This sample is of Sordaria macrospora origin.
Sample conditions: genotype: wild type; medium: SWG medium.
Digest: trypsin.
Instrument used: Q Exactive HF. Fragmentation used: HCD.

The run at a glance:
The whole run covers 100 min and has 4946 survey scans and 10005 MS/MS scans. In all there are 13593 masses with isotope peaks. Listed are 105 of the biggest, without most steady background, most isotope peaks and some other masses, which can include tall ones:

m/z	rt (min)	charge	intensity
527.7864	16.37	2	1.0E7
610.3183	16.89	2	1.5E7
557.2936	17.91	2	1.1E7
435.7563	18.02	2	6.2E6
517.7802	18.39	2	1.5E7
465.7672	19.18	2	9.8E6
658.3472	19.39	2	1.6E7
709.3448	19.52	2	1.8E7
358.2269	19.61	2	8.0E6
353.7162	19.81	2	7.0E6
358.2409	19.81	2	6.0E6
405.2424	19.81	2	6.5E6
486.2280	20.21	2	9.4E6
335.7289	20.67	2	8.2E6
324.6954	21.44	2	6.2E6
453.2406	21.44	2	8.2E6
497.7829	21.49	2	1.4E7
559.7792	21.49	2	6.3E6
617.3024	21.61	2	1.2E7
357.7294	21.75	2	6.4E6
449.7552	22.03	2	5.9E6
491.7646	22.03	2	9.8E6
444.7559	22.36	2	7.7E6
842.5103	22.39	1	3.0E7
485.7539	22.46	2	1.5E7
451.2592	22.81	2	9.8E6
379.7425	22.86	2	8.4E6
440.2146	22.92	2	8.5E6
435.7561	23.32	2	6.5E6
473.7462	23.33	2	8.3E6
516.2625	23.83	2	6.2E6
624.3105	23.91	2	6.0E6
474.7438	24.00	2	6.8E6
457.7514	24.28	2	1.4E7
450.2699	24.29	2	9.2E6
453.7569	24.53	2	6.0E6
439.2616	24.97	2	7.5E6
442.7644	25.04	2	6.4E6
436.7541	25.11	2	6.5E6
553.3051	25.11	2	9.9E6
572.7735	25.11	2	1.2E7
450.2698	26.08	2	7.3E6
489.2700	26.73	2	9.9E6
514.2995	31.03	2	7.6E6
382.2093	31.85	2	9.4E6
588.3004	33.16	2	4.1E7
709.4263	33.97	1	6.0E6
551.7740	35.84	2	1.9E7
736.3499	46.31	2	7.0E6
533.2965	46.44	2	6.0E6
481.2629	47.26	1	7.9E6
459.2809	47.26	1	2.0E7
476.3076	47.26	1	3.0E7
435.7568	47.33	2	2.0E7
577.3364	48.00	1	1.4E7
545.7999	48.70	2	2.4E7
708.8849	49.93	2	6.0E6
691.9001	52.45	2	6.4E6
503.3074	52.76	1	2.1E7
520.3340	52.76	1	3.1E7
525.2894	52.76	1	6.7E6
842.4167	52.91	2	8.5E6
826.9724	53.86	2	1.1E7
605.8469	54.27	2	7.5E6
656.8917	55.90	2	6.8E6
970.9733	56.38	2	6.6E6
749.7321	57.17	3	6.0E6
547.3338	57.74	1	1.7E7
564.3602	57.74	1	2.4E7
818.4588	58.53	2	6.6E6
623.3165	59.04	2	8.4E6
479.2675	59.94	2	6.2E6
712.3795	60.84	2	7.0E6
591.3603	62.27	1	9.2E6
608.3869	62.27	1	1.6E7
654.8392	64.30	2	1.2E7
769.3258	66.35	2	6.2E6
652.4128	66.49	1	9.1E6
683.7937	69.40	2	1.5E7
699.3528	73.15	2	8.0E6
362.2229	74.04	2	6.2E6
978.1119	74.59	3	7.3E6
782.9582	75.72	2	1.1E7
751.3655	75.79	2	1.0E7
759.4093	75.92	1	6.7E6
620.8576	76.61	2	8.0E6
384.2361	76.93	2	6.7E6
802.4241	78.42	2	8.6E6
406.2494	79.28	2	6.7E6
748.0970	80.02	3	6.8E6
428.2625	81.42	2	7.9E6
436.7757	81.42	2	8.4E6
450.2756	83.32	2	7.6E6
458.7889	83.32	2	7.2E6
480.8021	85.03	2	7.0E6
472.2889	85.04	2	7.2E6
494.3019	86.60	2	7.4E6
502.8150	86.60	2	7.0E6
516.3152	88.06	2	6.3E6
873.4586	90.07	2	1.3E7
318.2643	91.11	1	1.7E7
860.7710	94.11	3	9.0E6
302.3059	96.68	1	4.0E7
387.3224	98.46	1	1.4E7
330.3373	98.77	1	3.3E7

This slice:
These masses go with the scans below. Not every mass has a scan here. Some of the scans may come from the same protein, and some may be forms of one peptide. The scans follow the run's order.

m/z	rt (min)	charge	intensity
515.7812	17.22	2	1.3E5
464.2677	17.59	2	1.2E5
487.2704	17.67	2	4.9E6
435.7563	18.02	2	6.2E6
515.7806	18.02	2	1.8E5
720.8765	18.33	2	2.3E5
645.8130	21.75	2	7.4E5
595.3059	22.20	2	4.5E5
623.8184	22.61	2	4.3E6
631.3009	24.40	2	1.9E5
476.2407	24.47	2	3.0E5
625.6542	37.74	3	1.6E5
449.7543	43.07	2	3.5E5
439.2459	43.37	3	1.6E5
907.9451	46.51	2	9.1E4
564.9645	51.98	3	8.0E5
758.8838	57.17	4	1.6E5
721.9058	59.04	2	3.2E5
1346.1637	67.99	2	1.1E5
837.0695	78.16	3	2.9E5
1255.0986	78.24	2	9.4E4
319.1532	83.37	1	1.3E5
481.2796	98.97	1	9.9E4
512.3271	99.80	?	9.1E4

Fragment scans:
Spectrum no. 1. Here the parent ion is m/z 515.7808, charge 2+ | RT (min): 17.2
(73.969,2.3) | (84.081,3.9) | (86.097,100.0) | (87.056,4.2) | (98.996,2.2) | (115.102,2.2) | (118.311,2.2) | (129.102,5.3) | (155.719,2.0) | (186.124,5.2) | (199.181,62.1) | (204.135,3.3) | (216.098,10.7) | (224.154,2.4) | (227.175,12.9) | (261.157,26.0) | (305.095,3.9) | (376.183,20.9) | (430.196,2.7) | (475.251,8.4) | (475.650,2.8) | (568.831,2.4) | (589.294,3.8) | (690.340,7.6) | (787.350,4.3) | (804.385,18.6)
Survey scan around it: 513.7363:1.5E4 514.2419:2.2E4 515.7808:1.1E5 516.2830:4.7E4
Assignment: LLNTNVD(+57.02)GK
Confidence: leaning
Next best: LLNTNVDGK(+57.02) [doubtful]
Source protein: 40S ribosomal protein S18 (SMACR_01909, A0A8S8ZZK7), if the peptide is right
Peak assignments (first sequence): y2 at 204.135; y3 at 376.183; y4 at 475.251; y5 at 589.294; y6 at 690.340; y7 at 804.385; b2 at 227.175; y1-H2O at 129.102; y2-H2O at 186.124; a2 at 199.181; internal NT at 216.098; imm. K-NH3 at 84.081; imm. L/I at 86.097; imm. N at 87.056

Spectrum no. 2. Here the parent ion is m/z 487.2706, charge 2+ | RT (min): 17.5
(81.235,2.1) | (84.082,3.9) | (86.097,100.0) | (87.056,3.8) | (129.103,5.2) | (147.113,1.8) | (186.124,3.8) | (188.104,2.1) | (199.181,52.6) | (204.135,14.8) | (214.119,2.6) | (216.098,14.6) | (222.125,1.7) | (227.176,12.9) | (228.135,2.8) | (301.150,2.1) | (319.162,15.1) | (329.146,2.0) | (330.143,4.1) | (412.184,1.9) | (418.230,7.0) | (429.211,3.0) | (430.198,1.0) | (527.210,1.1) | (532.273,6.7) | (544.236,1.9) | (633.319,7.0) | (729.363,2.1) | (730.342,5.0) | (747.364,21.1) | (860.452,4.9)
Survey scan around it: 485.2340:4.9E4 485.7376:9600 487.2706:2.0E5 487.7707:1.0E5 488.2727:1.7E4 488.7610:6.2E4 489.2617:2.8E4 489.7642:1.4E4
Assignment: LLNTNVDGK
Confidence: confident
Source protein: 40S ribosomal protein S18 (SMACR_01909, A0A8S8ZZK7)
Peak assignments: y1 at 147.113; y2 at 204.135; y3 at 319.162; y4 at 418.230; y5 at 532.273; y6 at 633.319; y7 at 747.364; y8 at 860.452; b2 at 227.176; y1-H2O at 129.103; y2-H2O at 186.124; y3-H2O at 301.150; y7-NH3 at 730.342; a2 at 199.181; internal NT-CO at 188.104; internal NV at 214.119; internal NT at 216.098; internal LN at 228.135; internal NVD at 329.146; internal NTN at 330.143; internal NTNV at 429.211; imm. K-NH3 at 84.082; imm. L/I at 86.097; imm. N at 87.056

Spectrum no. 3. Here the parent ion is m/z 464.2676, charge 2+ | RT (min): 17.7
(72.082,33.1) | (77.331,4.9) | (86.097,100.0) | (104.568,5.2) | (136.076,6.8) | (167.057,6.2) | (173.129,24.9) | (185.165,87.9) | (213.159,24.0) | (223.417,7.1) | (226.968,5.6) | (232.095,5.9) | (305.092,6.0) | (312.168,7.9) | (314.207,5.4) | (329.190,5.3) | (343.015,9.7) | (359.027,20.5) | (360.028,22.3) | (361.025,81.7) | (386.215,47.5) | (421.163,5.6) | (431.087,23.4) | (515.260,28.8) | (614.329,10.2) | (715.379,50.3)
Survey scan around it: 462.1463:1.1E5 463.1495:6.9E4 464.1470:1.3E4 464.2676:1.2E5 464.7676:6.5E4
Assignment: IVTVE(+57.02)GPR
Confidence: tentative
Source protein: Large ribosomal subunit protein uL6 alpha-beta domain-containing protein (SMACR_04274, A0A8S9A2S4), if the peptide is right
Peak assignments: y3 at 329.190; y4 at 515.260; y5 at 614.329; y6 at 715.379; b2 at 213.159; b3 at 314.207; y3-NH3 at 312.168; a2 at 185.165; imm. V at 72.082; imm. L/I at 86.097

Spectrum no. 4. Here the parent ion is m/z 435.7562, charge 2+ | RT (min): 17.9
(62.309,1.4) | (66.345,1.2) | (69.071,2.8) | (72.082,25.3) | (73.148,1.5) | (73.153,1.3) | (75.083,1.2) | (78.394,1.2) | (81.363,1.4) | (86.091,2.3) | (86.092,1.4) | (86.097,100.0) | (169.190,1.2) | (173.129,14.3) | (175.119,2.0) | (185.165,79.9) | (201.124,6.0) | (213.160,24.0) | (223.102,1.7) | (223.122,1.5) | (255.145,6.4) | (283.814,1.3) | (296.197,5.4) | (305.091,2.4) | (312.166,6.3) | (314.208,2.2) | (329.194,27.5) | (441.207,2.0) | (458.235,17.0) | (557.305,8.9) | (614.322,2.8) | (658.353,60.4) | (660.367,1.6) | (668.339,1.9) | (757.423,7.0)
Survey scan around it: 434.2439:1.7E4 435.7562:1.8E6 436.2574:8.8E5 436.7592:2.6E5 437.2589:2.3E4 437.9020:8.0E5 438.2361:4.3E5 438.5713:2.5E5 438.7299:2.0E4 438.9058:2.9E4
Assignment: IVTVEGPR
Confidence: confident
Source protein: Large ribosomal subunit protein uL6 alpha-beta domain-containing protein (SMACR_04274, A0A8S9A2S4)
Peak assignments: y1 at 175.119; y3 at 329.194; y4 at 458.235; y5 at 557.305; y6 at 658.353; y7 at 757.423; b2 at 213.160; b3 at 314.208; y2-NH3 at 255.145; y3-NH3 at 312.166; y4-NH3 at 441.207; b3-H2O at 296.197; a2 at 185.165; internal VT-CO at 173.129; internal VT at 201.124; imm. V at 72.082; imm. L/I at 86.097

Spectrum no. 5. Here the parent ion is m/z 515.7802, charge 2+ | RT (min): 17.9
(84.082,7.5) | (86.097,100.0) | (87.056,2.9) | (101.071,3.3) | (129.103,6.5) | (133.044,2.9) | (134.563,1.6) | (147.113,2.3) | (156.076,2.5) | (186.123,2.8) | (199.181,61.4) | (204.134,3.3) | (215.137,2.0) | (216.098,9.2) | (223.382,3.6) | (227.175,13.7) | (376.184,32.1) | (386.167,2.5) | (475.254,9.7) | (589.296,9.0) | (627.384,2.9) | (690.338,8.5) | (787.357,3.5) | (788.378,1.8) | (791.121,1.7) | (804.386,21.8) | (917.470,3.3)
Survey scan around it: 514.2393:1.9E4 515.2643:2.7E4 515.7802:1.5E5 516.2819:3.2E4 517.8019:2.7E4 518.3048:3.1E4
Compared with scan 2, this peptide measures about 57.02 Da heavier. Shared peaks include that scan's b2, y1 and y2. Shifted by that mass: that scan's y3 to 376.184, y4 to 475.254, y5 to 589.296, y6 to 690.338, y7 to 804.386.
Assignment: LLNTNVD(+57.02)GK
Confidence: fairly confident
Source protein: 40S ribosomal protein S18 (SMACR_01909, A0A8S8ZZK7)
Peak assignments: y1 at 147.113; y2 at 204.134; y3 at 376.184; y4 at 475.254; y5 at 589.296; y6 at 690.338; y7 at 804.386; y8 at 917.470; b2 at 227.175; y1-H2O at 129.103; y2-H2O at 186.123; y7-NH3 at 787.357; a2 at 199.181; internal NT at 216.098; internal NVD(+57.02) at 386.167; imm. K-NH3 at 84.082; imm. L/I at 86.097; imm. N at 87.056

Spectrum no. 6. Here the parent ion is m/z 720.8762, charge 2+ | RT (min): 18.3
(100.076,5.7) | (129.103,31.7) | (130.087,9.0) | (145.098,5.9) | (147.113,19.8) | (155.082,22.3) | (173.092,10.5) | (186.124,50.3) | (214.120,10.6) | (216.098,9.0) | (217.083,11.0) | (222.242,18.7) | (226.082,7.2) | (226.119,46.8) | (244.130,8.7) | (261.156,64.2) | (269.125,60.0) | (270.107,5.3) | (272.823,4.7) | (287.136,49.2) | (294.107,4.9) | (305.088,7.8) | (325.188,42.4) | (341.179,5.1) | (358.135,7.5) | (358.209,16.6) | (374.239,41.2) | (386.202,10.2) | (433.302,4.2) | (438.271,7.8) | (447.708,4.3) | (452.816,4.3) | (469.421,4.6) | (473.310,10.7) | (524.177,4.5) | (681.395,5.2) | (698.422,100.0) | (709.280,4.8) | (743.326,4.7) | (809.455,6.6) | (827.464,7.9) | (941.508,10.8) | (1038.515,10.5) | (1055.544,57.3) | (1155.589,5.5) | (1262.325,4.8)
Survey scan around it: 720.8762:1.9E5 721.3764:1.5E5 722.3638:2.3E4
Assignment: ATNVNNEPQVLNK
Confidence: confident
Source protein: Uncharacterized protein (SMACR_08821, A0A8S8ZIH0)
Peak assignments: y1 at 147.113; y2 at 261.156; y3 at 374.239; y4 at 473.310; y6 at 698.422; y7 at 827.464; y8 at 941.508; y9 at 1055.544; b2 at 173.092; b3 at 287.136; b4 at 386.202; b7 at 743.326; y1-H2O at 129.103; y1-NH3 at 130.087; y2-NH3 at 244.130; y6-NH3 at 681.395; y7-H2O at 809.455; y9-NH3 at 1038.515; b2-H2O at 155.082; b3-H2O at 269.125; b3-NH3 at 270.107; a2 at 145.098; a4 at 358.209; internal NV-CO at 186.124; internal NV at 214.120; internal TN at 216.098; internal PQ at 226.119; internal PQV at 325.188; internal NNE at 358.135; internal PQVL at 438.271

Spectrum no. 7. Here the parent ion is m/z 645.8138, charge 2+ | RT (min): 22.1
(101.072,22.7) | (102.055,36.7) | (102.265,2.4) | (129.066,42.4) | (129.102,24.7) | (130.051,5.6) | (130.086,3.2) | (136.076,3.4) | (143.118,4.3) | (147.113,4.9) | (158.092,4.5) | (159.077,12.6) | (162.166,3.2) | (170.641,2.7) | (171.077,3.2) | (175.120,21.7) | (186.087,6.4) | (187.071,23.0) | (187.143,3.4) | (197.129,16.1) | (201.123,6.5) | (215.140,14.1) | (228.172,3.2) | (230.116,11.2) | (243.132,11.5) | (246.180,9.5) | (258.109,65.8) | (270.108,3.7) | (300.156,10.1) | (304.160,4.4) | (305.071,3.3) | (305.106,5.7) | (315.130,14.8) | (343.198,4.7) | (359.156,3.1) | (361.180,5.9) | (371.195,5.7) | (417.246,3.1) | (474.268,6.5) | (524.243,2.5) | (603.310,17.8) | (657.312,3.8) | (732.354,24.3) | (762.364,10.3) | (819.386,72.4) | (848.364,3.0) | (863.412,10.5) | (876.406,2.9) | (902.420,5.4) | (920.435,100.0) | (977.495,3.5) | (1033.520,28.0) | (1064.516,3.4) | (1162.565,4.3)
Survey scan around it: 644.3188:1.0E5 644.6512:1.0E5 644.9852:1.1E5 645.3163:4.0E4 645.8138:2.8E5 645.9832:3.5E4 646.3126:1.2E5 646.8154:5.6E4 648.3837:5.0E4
Assignment: AGELTSEELE(+57.02)R
Confidence: tentative
Next best: AGELTSEE(+57.02)LER [doubtful]
Source protein: 40S ribosomal protein S18 (SMACR_01909, A0A8S8ZZK7), if the peptide is right
Peak assignments (first sequence): y1 at 175.120; y2 at 361.180; y3 at 474.268; y4 at 603.310; y5 at 732.354; y6 at 819.386; y7 at 920.435; y8 at 1033.520; y9 at 1162.565; b2 at 129.066; b3 at 258.109; b4 at 371.195; y1-NH3 at 158.092; y7-H2O at 902.420; a2 at 101.072; a3 at 230.116; a4 at 343.198; internal GE-CO at 159.077; internal GE at 187.071; internal LT-CO at 187.143; internal LT-H2O at 197.129; internal LT at 215.140; internal EL at 243.132; internal LE(+57.02) at 300.156; imm. E at 102.055

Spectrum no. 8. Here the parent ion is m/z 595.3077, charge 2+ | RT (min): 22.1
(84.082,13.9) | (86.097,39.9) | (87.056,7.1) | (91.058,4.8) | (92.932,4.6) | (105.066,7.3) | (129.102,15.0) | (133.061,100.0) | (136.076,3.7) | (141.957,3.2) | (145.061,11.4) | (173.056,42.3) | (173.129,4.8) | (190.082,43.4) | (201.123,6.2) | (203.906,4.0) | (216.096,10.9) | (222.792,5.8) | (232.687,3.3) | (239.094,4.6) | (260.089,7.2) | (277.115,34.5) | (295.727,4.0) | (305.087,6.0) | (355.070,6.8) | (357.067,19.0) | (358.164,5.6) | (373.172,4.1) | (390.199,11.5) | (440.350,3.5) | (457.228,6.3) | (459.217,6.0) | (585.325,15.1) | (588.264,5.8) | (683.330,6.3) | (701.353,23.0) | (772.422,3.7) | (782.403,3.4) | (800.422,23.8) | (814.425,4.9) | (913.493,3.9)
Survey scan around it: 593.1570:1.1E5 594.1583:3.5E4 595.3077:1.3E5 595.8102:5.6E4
Assignment: SQKDELVLSGN
Confidence: confident
Source protein: Large ribosomal subunit protein uL6 alpha-beta domain-containing protein (SMACR_04274, A0A8S9A2S4)
Peak assignments: y1 at 133.061; y2 at 190.082; y3 at 277.115; y4 at 390.199; b2 at 216.096; b4 at 459.217; b5 at 588.264; b6 at 701.353; b7 at 800.422; b8 at 913.493; y2-NH3 at 173.056; y3-NH3 at 260.089; y4-NH3 at 373.172; y6-NH3 at 585.325; b6-H2O at 683.330; b7-H2O at 782.403; a7 at 772.422; internal SG at 145.061; internal LS-CO at 173.129; internal LS at 201.123; internal DEL at 358.164; internal DELV at 457.228; imm. K-NH3 at 84.082; imm. L/I at 86.097; imm. N at 87.056

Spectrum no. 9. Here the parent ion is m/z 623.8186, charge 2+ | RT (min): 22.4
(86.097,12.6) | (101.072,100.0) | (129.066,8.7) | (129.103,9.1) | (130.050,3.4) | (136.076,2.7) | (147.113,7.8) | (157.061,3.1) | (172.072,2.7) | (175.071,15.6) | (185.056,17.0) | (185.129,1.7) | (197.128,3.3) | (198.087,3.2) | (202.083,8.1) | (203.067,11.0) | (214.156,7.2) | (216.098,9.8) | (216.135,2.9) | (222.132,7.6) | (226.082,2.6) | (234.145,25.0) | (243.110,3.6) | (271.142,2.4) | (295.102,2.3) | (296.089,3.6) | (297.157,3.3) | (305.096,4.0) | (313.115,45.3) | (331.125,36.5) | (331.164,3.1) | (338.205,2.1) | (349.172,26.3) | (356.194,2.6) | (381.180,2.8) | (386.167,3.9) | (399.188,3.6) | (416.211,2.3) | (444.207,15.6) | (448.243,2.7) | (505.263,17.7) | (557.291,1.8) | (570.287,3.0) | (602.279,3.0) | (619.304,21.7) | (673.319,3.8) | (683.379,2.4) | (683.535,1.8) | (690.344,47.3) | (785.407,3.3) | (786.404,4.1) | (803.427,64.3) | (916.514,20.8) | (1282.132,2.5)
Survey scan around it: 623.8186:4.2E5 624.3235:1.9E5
Assignment: DSQILANGVDSK
Confidence: confident
Source protein: 40S ribosomal protein S18 (SMACR_01909, A0A8S8ZZK7)
Peak assignments: y1 at 147.113; y2 at 234.145; y3 at 349.172; y4 at 448.243; y5 at 505.263; y6 at 619.304; y7 at 690.344; y8 at 803.427; y9 at 916.514; b2 at 203.067; b3 at 331.125; b4 at 444.207; b5 at 557.291; y1-H2O at 129.103; y2-H2O at 216.135; y3-H2O at 331.164; y6-NH3 at 602.279; y7-NH3 at 673.319; y8-NH3 at 786.404; b2-H2O at 185.056; b3-H2O at 313.115; a2 at 175.071; internal NG at 172.072; internal LA at 185.129; internal SQ-H2O at 198.087; internal SQ at 216.098; internal ANG at 243.110; internal NGV at 271.142; internal LANG at 356.194; internal NGVD at 386.167; imm. L/I at 86.097; imm. Q at 101.072

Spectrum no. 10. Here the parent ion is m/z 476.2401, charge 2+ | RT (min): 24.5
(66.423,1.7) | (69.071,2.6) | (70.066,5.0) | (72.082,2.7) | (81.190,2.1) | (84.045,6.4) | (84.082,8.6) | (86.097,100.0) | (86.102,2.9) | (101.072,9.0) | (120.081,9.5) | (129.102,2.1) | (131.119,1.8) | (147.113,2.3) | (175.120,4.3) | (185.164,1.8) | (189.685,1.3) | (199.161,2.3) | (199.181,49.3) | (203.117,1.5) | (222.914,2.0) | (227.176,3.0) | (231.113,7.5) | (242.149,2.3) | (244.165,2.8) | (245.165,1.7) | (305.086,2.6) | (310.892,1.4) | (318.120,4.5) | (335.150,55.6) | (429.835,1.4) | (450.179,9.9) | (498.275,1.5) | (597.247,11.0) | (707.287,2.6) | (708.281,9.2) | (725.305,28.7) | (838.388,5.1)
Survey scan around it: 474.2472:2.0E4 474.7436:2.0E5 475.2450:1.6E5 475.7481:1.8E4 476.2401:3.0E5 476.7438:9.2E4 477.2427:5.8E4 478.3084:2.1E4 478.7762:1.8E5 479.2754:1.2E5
Assignment: IIQFDC(+57.02)R
Confidence: confident
Source protein: DUF866 domain protein (SMACR_06259, A0A8S8ZHK9)
Peak assignments: y1 at 175.120; y2 at 335.150; y3 at 450.179; y4 at 597.247; y5 at 725.305; y6 at 838.388; b2 at 227.176; y2-NH3 at 318.120; y5-H2O at 707.287; y5-NH3 at 708.281; a2 at 199.181; internal IQ at 242.149; imm. Q-NH3 at 84.045; imm. L/I at 86.097; imm. Q at 101.072; imm. F at 120.081

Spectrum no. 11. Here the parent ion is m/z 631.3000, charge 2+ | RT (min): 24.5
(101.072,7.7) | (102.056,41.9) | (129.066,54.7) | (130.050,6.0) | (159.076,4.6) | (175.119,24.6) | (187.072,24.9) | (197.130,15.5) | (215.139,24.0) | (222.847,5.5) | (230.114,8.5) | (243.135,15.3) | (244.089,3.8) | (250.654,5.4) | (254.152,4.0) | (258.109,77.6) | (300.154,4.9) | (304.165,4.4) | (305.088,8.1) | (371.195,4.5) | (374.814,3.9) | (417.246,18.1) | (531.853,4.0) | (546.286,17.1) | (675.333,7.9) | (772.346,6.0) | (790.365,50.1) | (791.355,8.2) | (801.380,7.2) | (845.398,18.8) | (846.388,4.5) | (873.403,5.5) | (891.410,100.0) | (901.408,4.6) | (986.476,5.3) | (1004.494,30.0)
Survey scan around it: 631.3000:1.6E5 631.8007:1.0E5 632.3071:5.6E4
Assignment: AGELTS(+27.99)EELER
Confidence: fairly confident
Source protein: 40S ribosomal protein S18 (SMACR_01909, A0A8S8ZZK7)
Peak assignments: y1 at 175.119; y2 at 304.165; y3 at 417.246; y4 at 546.286; y5 at 675.333; y6 at 790.365; y7 at 891.410; y8 at 1004.494; b2 at 129.066; b3 at 258.109; b4 at 371.195; y6-H2O at 772.346; y7-H2O at 873.403; y8-H2O at 986.476; a2 at 101.072; a3 at 230.114; internal GE-CO at 159.076; internal GE at 187.072; internal LT-H2O at 197.130; internal LT at 215.139; internal EL at 243.135; internal GEL at 300.154; imm. E at 102.056

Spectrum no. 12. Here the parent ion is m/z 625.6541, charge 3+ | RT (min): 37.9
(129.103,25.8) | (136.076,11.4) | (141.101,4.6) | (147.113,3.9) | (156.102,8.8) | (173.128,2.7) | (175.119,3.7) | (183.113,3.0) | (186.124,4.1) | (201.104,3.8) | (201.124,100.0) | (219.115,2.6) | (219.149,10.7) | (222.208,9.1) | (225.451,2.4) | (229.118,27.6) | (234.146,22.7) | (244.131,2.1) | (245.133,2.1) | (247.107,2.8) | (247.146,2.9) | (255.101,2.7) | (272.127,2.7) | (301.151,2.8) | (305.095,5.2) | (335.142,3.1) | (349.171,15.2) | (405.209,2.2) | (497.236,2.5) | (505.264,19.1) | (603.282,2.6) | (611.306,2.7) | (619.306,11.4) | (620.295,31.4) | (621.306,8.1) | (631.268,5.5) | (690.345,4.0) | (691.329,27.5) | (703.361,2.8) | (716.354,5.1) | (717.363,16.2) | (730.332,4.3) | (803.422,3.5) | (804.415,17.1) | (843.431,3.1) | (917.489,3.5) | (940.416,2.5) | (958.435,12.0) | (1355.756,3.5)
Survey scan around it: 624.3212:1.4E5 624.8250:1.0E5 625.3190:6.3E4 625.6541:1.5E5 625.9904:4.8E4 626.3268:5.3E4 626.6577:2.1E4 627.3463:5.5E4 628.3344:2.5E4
Relative to scan 9, the neutral mass is about 628.32 Da heavier. Shared peaks include that scan's y1, y2, y3 and y5.
Assignment: DIVDGKDSQILAN(+0.98)GVDSK
Confidence: fairly confident
Source protein: 40S ribosomal protein S18 (SMACR_01909, A0A8S8ZZK7)
Peak assignments: y1 at 147.113; y2 at 234.146; y3 at 349.171; y5 at 505.264; y6 at 620.295; y7 at 691.329; y8 at 804.415; y9 at 917.489; b2 at 229.118; b9 at 958.435; y1-H2O at 129.103; y5-H2O²⁺ at 244.131; b6-NH3 at 611.306; a2 at 201.124; internal GK at 186.124; internal VDG at 272.127; internal DGK at 301.151

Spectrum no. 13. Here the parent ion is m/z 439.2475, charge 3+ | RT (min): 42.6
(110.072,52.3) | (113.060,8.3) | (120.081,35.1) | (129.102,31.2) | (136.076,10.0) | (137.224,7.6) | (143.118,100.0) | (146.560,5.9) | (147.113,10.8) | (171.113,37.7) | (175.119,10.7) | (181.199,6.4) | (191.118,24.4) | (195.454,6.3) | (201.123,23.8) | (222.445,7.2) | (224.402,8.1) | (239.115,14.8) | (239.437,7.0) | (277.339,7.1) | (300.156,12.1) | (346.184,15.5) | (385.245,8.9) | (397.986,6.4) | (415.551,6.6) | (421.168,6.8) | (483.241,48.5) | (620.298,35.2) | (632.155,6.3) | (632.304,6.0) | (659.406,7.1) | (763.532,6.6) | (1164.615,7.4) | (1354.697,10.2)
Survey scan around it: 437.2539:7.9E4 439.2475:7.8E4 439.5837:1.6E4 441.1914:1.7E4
Assignment: GIIGLEIHHGNR
Confidence: fairly confident
Source protein: Large ribosomal subunit protein uL6 alpha-beta domain-containing protein (SMACR_04274, A0A8S9A2S4)
Peak assignments: y1 at 175.119; y3 at 346.184; y4 at 483.241; y5 at 620.298; b2 at 171.113; a2 at 143.118; internal GLE at 300.156; imm. H at 110.072

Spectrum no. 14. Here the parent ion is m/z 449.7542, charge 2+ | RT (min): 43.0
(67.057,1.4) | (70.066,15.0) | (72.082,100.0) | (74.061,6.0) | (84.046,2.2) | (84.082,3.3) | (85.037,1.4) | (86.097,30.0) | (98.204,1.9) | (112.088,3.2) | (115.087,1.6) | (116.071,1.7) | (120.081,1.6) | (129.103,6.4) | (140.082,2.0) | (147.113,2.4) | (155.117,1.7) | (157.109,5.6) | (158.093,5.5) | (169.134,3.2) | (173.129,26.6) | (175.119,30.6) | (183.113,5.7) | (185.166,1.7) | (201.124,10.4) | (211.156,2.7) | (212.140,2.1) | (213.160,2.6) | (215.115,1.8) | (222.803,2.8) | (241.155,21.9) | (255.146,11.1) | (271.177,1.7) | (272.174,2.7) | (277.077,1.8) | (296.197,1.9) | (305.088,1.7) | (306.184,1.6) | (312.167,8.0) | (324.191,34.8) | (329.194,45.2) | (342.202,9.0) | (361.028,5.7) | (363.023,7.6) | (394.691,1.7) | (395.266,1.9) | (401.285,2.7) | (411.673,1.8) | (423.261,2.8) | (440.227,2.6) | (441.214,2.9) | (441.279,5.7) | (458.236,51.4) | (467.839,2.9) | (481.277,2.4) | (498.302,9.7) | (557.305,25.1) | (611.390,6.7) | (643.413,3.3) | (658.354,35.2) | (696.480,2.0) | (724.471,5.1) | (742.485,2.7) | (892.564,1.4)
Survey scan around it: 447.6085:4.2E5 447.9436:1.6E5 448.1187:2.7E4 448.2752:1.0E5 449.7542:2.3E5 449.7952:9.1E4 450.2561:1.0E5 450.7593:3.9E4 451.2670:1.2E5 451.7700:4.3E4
Compared with scan 4, this peptide measures about 28.00 Da heavier. Shared peaks include that scan's y1, y3, y4, y5 and y6. Shifted by that mass: that scan's b2 to 241.155, b3 to 342.202.
Assignment: (+27.99)-IVTVEGPR
Confidence: fairly confident
Source protein: Large ribosomal subunit protein uL6 alpha-beta domain-containing protein (SMACR_04274, A0A8S9A2S4)
Peak assignments: y1 at 175.119; y2 at 272.174; y3 at 329.194; y4 at 458.236; y5 at 557.305; y6 at 658.354; b2 at 241.155; b3 at 342.202; y1-H2O at 157.109; y1-NH3 at 158.093; y2-NH3 at 255.146; y3-NH3 at 312.167; y4-H2O at 440.227; y4-NH3 at 441.214; b3-H2O at 324.191; b4-H2O at 423.261; a2 at 213.160; internal VT-CO at 173.129; internal VT-H2O at 183.113; internal VT at 201.124; imm. P at 70.066; imm. V at 72.082; imm. T at 74.061; imm. E-H2O at 84.046; imm. L/I at 86.097; imm. R-NH3 at 112.088

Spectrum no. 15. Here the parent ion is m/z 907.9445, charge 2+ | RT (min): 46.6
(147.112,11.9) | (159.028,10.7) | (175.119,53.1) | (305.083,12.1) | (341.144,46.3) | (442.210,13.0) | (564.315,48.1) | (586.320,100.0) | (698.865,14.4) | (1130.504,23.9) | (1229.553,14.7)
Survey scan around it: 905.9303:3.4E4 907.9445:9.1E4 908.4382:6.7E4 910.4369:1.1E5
Assignment: (+27.99)-YIHSEETLEVPENVK
Confidence: doubtful
Source protein: Large ribosomal subunit protein uL6 alpha-beta domain-containing protein (SMACR_04274, A0A8S9A2S4), if the peptide is right
Peak assignments: y1 at 147.112; y5 at 586.320; b3 at 442.210; b9 at 1130.504; b10 at 1229.553; internal PEN at 341.144

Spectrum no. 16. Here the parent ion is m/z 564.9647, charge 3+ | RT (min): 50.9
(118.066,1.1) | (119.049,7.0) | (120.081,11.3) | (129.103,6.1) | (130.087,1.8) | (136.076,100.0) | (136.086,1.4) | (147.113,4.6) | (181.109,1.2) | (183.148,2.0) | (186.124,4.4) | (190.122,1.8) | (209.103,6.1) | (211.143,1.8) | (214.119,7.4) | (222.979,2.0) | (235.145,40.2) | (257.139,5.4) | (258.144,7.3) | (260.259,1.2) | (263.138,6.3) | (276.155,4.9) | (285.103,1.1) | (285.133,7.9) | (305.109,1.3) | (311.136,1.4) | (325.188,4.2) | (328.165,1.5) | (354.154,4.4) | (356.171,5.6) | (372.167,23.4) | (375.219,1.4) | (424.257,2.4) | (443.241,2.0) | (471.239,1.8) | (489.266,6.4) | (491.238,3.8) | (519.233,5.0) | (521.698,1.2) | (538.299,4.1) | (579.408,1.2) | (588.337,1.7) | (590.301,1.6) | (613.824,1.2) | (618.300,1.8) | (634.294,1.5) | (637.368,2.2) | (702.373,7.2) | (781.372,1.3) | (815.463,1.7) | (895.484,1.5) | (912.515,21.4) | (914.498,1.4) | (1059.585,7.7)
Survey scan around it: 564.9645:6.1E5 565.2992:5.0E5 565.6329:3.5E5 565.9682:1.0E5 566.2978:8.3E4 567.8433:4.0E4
Assignment: YVYAHFPINVNVEK
Confidence: confident
Source protein: Large ribosomal subunit protein uL6 alpha-beta domain-containing protein (SMACR_04274, A0A8S9A2S4)
Peak assignments: y1 at 147.113; y2 at 276.155; y3 at 375.219; y4 at 489.266; y5 at 588.337; y6 at 702.373; y7 at 815.463; y8 at 912.515; y9 at 1059.585; b2 at 263.138; b5 at 634.294; b6 at 781.372; y1-H2O at 129.103; y1-NH3 at 130.087; y2-H2O at 258.144; y8-NH3 at 895.484; a2 at 235.145; internal AH-CO at 181.109; internal PI-CO at 183.148; internal NV-CO at 186.124; internal AH at 209.103; internal PI at 211.143; internal NV at 214.119; internal HF-CO at 257.139; internal HF at 285.133; internal PIN at 325.188; internal AHF at 356.171; internal YAH at 372.167; internal PINV at 424.257; internal YAHF at 519.233; internal PINVN at 538.299; internal PINVNV at 637.368; imm. F at 120.081; imm. Y at 136.076

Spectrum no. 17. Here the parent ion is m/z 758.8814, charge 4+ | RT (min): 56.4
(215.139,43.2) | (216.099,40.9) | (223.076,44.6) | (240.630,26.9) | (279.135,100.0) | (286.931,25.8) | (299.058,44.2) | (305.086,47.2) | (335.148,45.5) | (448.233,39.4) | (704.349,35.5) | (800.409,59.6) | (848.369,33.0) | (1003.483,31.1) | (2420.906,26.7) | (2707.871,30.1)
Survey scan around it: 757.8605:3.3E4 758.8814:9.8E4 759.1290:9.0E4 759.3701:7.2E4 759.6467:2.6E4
Assignment: SQKDELVLSGNSLEGVSQSAADIQQIC(+57.02)R
Confidence: tentative
Source protein: Large ribosomal subunit protein uL6 alpha-beta domain-containing protein (SMACR_04274, A0A8S9A2S4), if the peptide is right
Peak assignments: y2 at 335.148; y3 at 448.233; y5 at 704.349; y8 at 1003.483; b2 at 216.099; b7 at 800.409

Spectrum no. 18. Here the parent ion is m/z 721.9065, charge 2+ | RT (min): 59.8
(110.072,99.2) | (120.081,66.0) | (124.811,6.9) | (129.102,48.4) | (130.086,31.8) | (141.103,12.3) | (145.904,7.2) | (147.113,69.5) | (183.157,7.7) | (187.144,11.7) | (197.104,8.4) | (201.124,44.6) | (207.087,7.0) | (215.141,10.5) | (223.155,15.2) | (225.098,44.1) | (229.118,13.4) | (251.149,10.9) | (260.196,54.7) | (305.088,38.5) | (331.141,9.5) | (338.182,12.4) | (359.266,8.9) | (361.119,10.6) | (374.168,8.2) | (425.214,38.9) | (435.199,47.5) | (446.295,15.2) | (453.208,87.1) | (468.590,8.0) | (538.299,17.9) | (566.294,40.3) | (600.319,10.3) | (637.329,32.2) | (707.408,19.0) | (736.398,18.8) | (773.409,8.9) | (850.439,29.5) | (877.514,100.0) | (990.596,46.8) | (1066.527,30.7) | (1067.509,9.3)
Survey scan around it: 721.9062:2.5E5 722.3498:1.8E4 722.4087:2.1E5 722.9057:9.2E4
Assignment: DLSHIAVNFSVIK
Confidence: confident
Source protein: Large ribosomal subunit protein uL6 alpha-beta domain-containing protein (SMACR_04274, A0A8S9A2S4)
Peak assignments: y1 at 147.113; y2 at 260.196; y3 at 359.266; y4 at 446.295; y6 at 707.408; y8 at 877.514; y9 at 990.596; b2 at 229.118; b4 at 453.208; b5 at 566.294; b6 at 637.329; b7 at 736.398; b8 at 850.439; y1-H2O at 129.102; y1-NH3 at 130.086; b4-H2O at 435.199; b10-H2O at 1066.527; b10-NH3 at 1067.509; a2 at 201.124; a4 at 425.214; a5 at 538.299; internal SH-CO at 197.104; internal SH-H2O at 207.087; internal HI-CO at 223.155; internal SH at 225.098; internal HI at 251.149; internal LSH at 338.182; imm. H at 110.072; imm. F at 120.081

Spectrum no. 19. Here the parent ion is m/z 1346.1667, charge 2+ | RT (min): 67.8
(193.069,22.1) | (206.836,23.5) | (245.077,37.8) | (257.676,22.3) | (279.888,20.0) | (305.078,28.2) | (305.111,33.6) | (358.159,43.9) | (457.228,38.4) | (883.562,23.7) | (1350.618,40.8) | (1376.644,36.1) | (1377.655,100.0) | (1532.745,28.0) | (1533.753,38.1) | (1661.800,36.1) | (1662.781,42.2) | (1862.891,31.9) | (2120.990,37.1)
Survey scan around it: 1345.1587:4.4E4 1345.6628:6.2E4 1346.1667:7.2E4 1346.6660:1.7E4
Assignment: DELVLSGNSLEGVSQSAADIQQIC(+57.02)R selected as M+2
Confidence: tentative
Next best: DELVLSGN(+0.98)SLEGVSQSAADIQQIC(+57.02)R selected as M+1 [doubtful]
Source protein: Large ribosomal subunit protein uL6 alpha-beta domain-containing protein (SMACR_04274, A0A8S9A2S4)
Peak assignments (first sequence): y12 at 1376.644; y14 at 1532.745; y15 at 1661.800; b2 at 245.077; b3 at 358.159; b4 at 457.228; y12 isotope at 1377.655; y14 isotope at 1533.753

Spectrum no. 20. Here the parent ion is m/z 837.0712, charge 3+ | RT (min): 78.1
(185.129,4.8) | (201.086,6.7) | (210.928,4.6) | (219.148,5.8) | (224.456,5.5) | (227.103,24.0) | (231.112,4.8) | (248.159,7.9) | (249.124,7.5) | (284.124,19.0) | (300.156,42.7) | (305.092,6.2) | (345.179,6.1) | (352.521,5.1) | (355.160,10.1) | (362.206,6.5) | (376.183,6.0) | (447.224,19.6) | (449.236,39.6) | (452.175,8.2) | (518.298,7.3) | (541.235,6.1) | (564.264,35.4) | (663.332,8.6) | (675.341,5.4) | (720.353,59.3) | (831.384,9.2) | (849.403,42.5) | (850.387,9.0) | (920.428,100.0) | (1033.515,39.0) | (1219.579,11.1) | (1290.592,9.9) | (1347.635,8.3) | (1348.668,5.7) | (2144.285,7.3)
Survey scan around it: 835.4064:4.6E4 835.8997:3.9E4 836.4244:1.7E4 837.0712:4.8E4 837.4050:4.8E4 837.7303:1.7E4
Assignment: GLEFVEFNPEGAWLAEGVDSNTK
Confidence: confident
Source protein: DUF866 domain protein (SMACR_06259, A0A8S8ZHK9)
Peak assignments: y2 at 248.159; y3 at 362.206; y4 at 449.236; y5 at 564.264; y6 at 663.332; y7 at 720.353; y8 at 849.403; y9 at 920.428; y13 at 1347.635; b3 at 300.156; b4 at 447.224; b6 at 675.341; b9 at 1033.515; b11 at 1219.579; b12 at 1290.592; y3-NH3 at 345.179; precursor-NH3³⁺ at 831.384; internal LA at 185.129; internal AE at 201.086; internal PE at 227.103; internal PEG at 284.124; internal PEGA at 355.160

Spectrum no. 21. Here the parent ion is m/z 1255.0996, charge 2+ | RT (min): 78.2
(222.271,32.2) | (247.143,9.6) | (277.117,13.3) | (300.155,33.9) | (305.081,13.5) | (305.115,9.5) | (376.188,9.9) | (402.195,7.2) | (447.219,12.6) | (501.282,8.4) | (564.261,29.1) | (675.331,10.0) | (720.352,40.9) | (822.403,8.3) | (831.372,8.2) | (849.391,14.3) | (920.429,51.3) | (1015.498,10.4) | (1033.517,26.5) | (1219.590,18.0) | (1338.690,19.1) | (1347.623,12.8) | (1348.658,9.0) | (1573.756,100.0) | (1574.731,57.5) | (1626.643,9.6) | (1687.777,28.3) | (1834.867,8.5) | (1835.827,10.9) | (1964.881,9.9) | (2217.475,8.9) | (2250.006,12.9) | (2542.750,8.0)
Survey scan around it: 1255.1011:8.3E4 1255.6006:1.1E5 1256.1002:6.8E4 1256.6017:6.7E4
Same neutral mass as scan 20, in a different charge state and at about the same time. Recurring here: that scan's b3, b4, b6, y5, y7, y8 and y9.
Assignment: GLEFVEFNPEGAWLAEGVDSNTK
Confidence: confident
Source protein: DUF866 domain protein (SMACR_06259, A0A8S8ZHK9)
Peak assignments: y5 at 564.261; y7 at 720.352; y8 at 849.391; y9 at 920.429; y11 at 1219.590; y15 at 1573.756; y16 at 1687.777; y17 at 1834.867; b3 at 300.155; b4 at 447.219; b6 at 675.331; b7 at 822.403; y8-H2O at 831.372; b9-H2O at 1015.498; internal FV at 247.143; internal EF at 277.117; internal EFV at 376.188

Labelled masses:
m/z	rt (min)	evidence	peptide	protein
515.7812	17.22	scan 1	LLNTNVD(+57.02)GK (uncertain)	40S ribosomal protein S18 (A0A8S8ZZK7), if the peptide is right
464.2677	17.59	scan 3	IVTVE(+57.02)GPR (only a guess)	Large ribosomal subunit protein uL6 alpha-beta domain-containing protein (A0A8S9A2S4), if the peptide is right
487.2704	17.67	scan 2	LLNTNVDGK	40S ribosomal protein S18 (A0A8S8ZZK7)
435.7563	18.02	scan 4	IVTVEGPR	Large ribosomal subunit protein uL6 alpha-beta domain-containing protein (A0A8S9A2S4)
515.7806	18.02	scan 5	LLNTNVD(+57.02)GK	40S ribosomal protein S18 (A0A8S8ZZK7)
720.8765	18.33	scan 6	ATNVNNEPQVLNK	Uncharacterized protein (A0A8S8ZIH0)
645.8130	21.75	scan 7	AGELTSEELE(+57.02)R (only a guess)	40S ribosomal protein S18 (A0A8S8ZZK7), if the peptide is right
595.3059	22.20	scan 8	SQKDELVLSGN	Large ribosomal subunit protein uL6 alpha-beta domain-containing protein (A0A8S9A2S4)
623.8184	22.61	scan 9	DSQILANGVDSK	40S ribosomal protein S18 (A0A8S8ZZK7)
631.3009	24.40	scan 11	AGELTS(+27.99)EELER	40S ribosomal protein S18 (A0A8S8ZZK7)
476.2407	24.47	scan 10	IIQFDC(+57.02)R	DUF866 domain protein (A0A8S8ZHK9)
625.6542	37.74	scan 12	DIVDGKDSQILAN(+0.98)GVDSK	40S ribosomal protein S18 (A0A8S8ZZK7)
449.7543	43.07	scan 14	(+27.99)-IVTVEGPR	Large ribosomal subunit protein uL6 alpha-beta domain-containing protein (A0A8S9A2S4)
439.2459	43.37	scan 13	GIIGLEIHHGNR	Large ribosomal subunit protein uL6 alpha-beta domain-containing protein (A0A8S9A2S4)
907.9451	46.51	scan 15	(+27.99)-YIHSEETLEVPENVK (only a guess)	Large ribosomal subunit protein uL6 alpha-beta domain-containing protein (A0A8S9A2S4), if the peptide is right
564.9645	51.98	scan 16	YVYAHFPINVNVEK	Large ribosomal subunit protein uL6 alpha-beta domain-containing protein (A0A8S9A2S4)
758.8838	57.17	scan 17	SQKDELVLSGNSLEGVSQSAADIQQIC(+57.02)R (uncertain)	Large ribosomal subunit protein uL6 alpha-beta domain-containing protein (A0A8S9A2S4), if the peptide is right
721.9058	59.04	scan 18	DLSHIAVNFSVIK	Large ribosomal subunit protein uL6 alpha-beta domain-containing protein (A0A8S9A2S4)
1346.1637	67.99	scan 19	DELVLSGNSLEGVSQSAADIQQIC(+57.02)R selected as M+2 (uncertain)	Large ribosomal subunit protein uL6 alpha-beta domain-containing protein (A0A8S9A2S4)
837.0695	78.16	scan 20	GLEFVEFNPEGAWLAEGVDSNTK	DUF866 domain protein (A0A8S8ZHK9)
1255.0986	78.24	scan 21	GLEFVEFNPEGAWLAEGVDSNTK	DUF866 domain protein (A0A8S8ZHK9)
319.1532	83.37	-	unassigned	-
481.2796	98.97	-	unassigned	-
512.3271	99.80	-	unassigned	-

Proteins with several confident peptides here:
- Scans 2, 5, 9, 11 and 12: 4 peptides of 40S ribosomal protein S18 (SMACR_01909, A0A8S8ZZK7). These scans cover residues 17-25, 58-68 and 91-108 of its 156 residues. Scans 1 and 7 may belong here too.
- Scans 4, 8, 13, 14, 16, 18 and 19: 6 peptides of Large ribosomal subunit protein uL6 alpha-beta domain-containing protein (SMACR_04274, A0A8S9A2S4). These scans cover residues 24-31, 37-49, 51-62, 92-105 and 141-168 of its 193 residues. Scans 3, 15 and 17 may belong here too.
- Scans 10, 20 and 21: 2 peptides of DUF866 domain protein (SMACR_06259, A0A8S8ZHK9). These scans cover residues 97-126 of its 160 residues.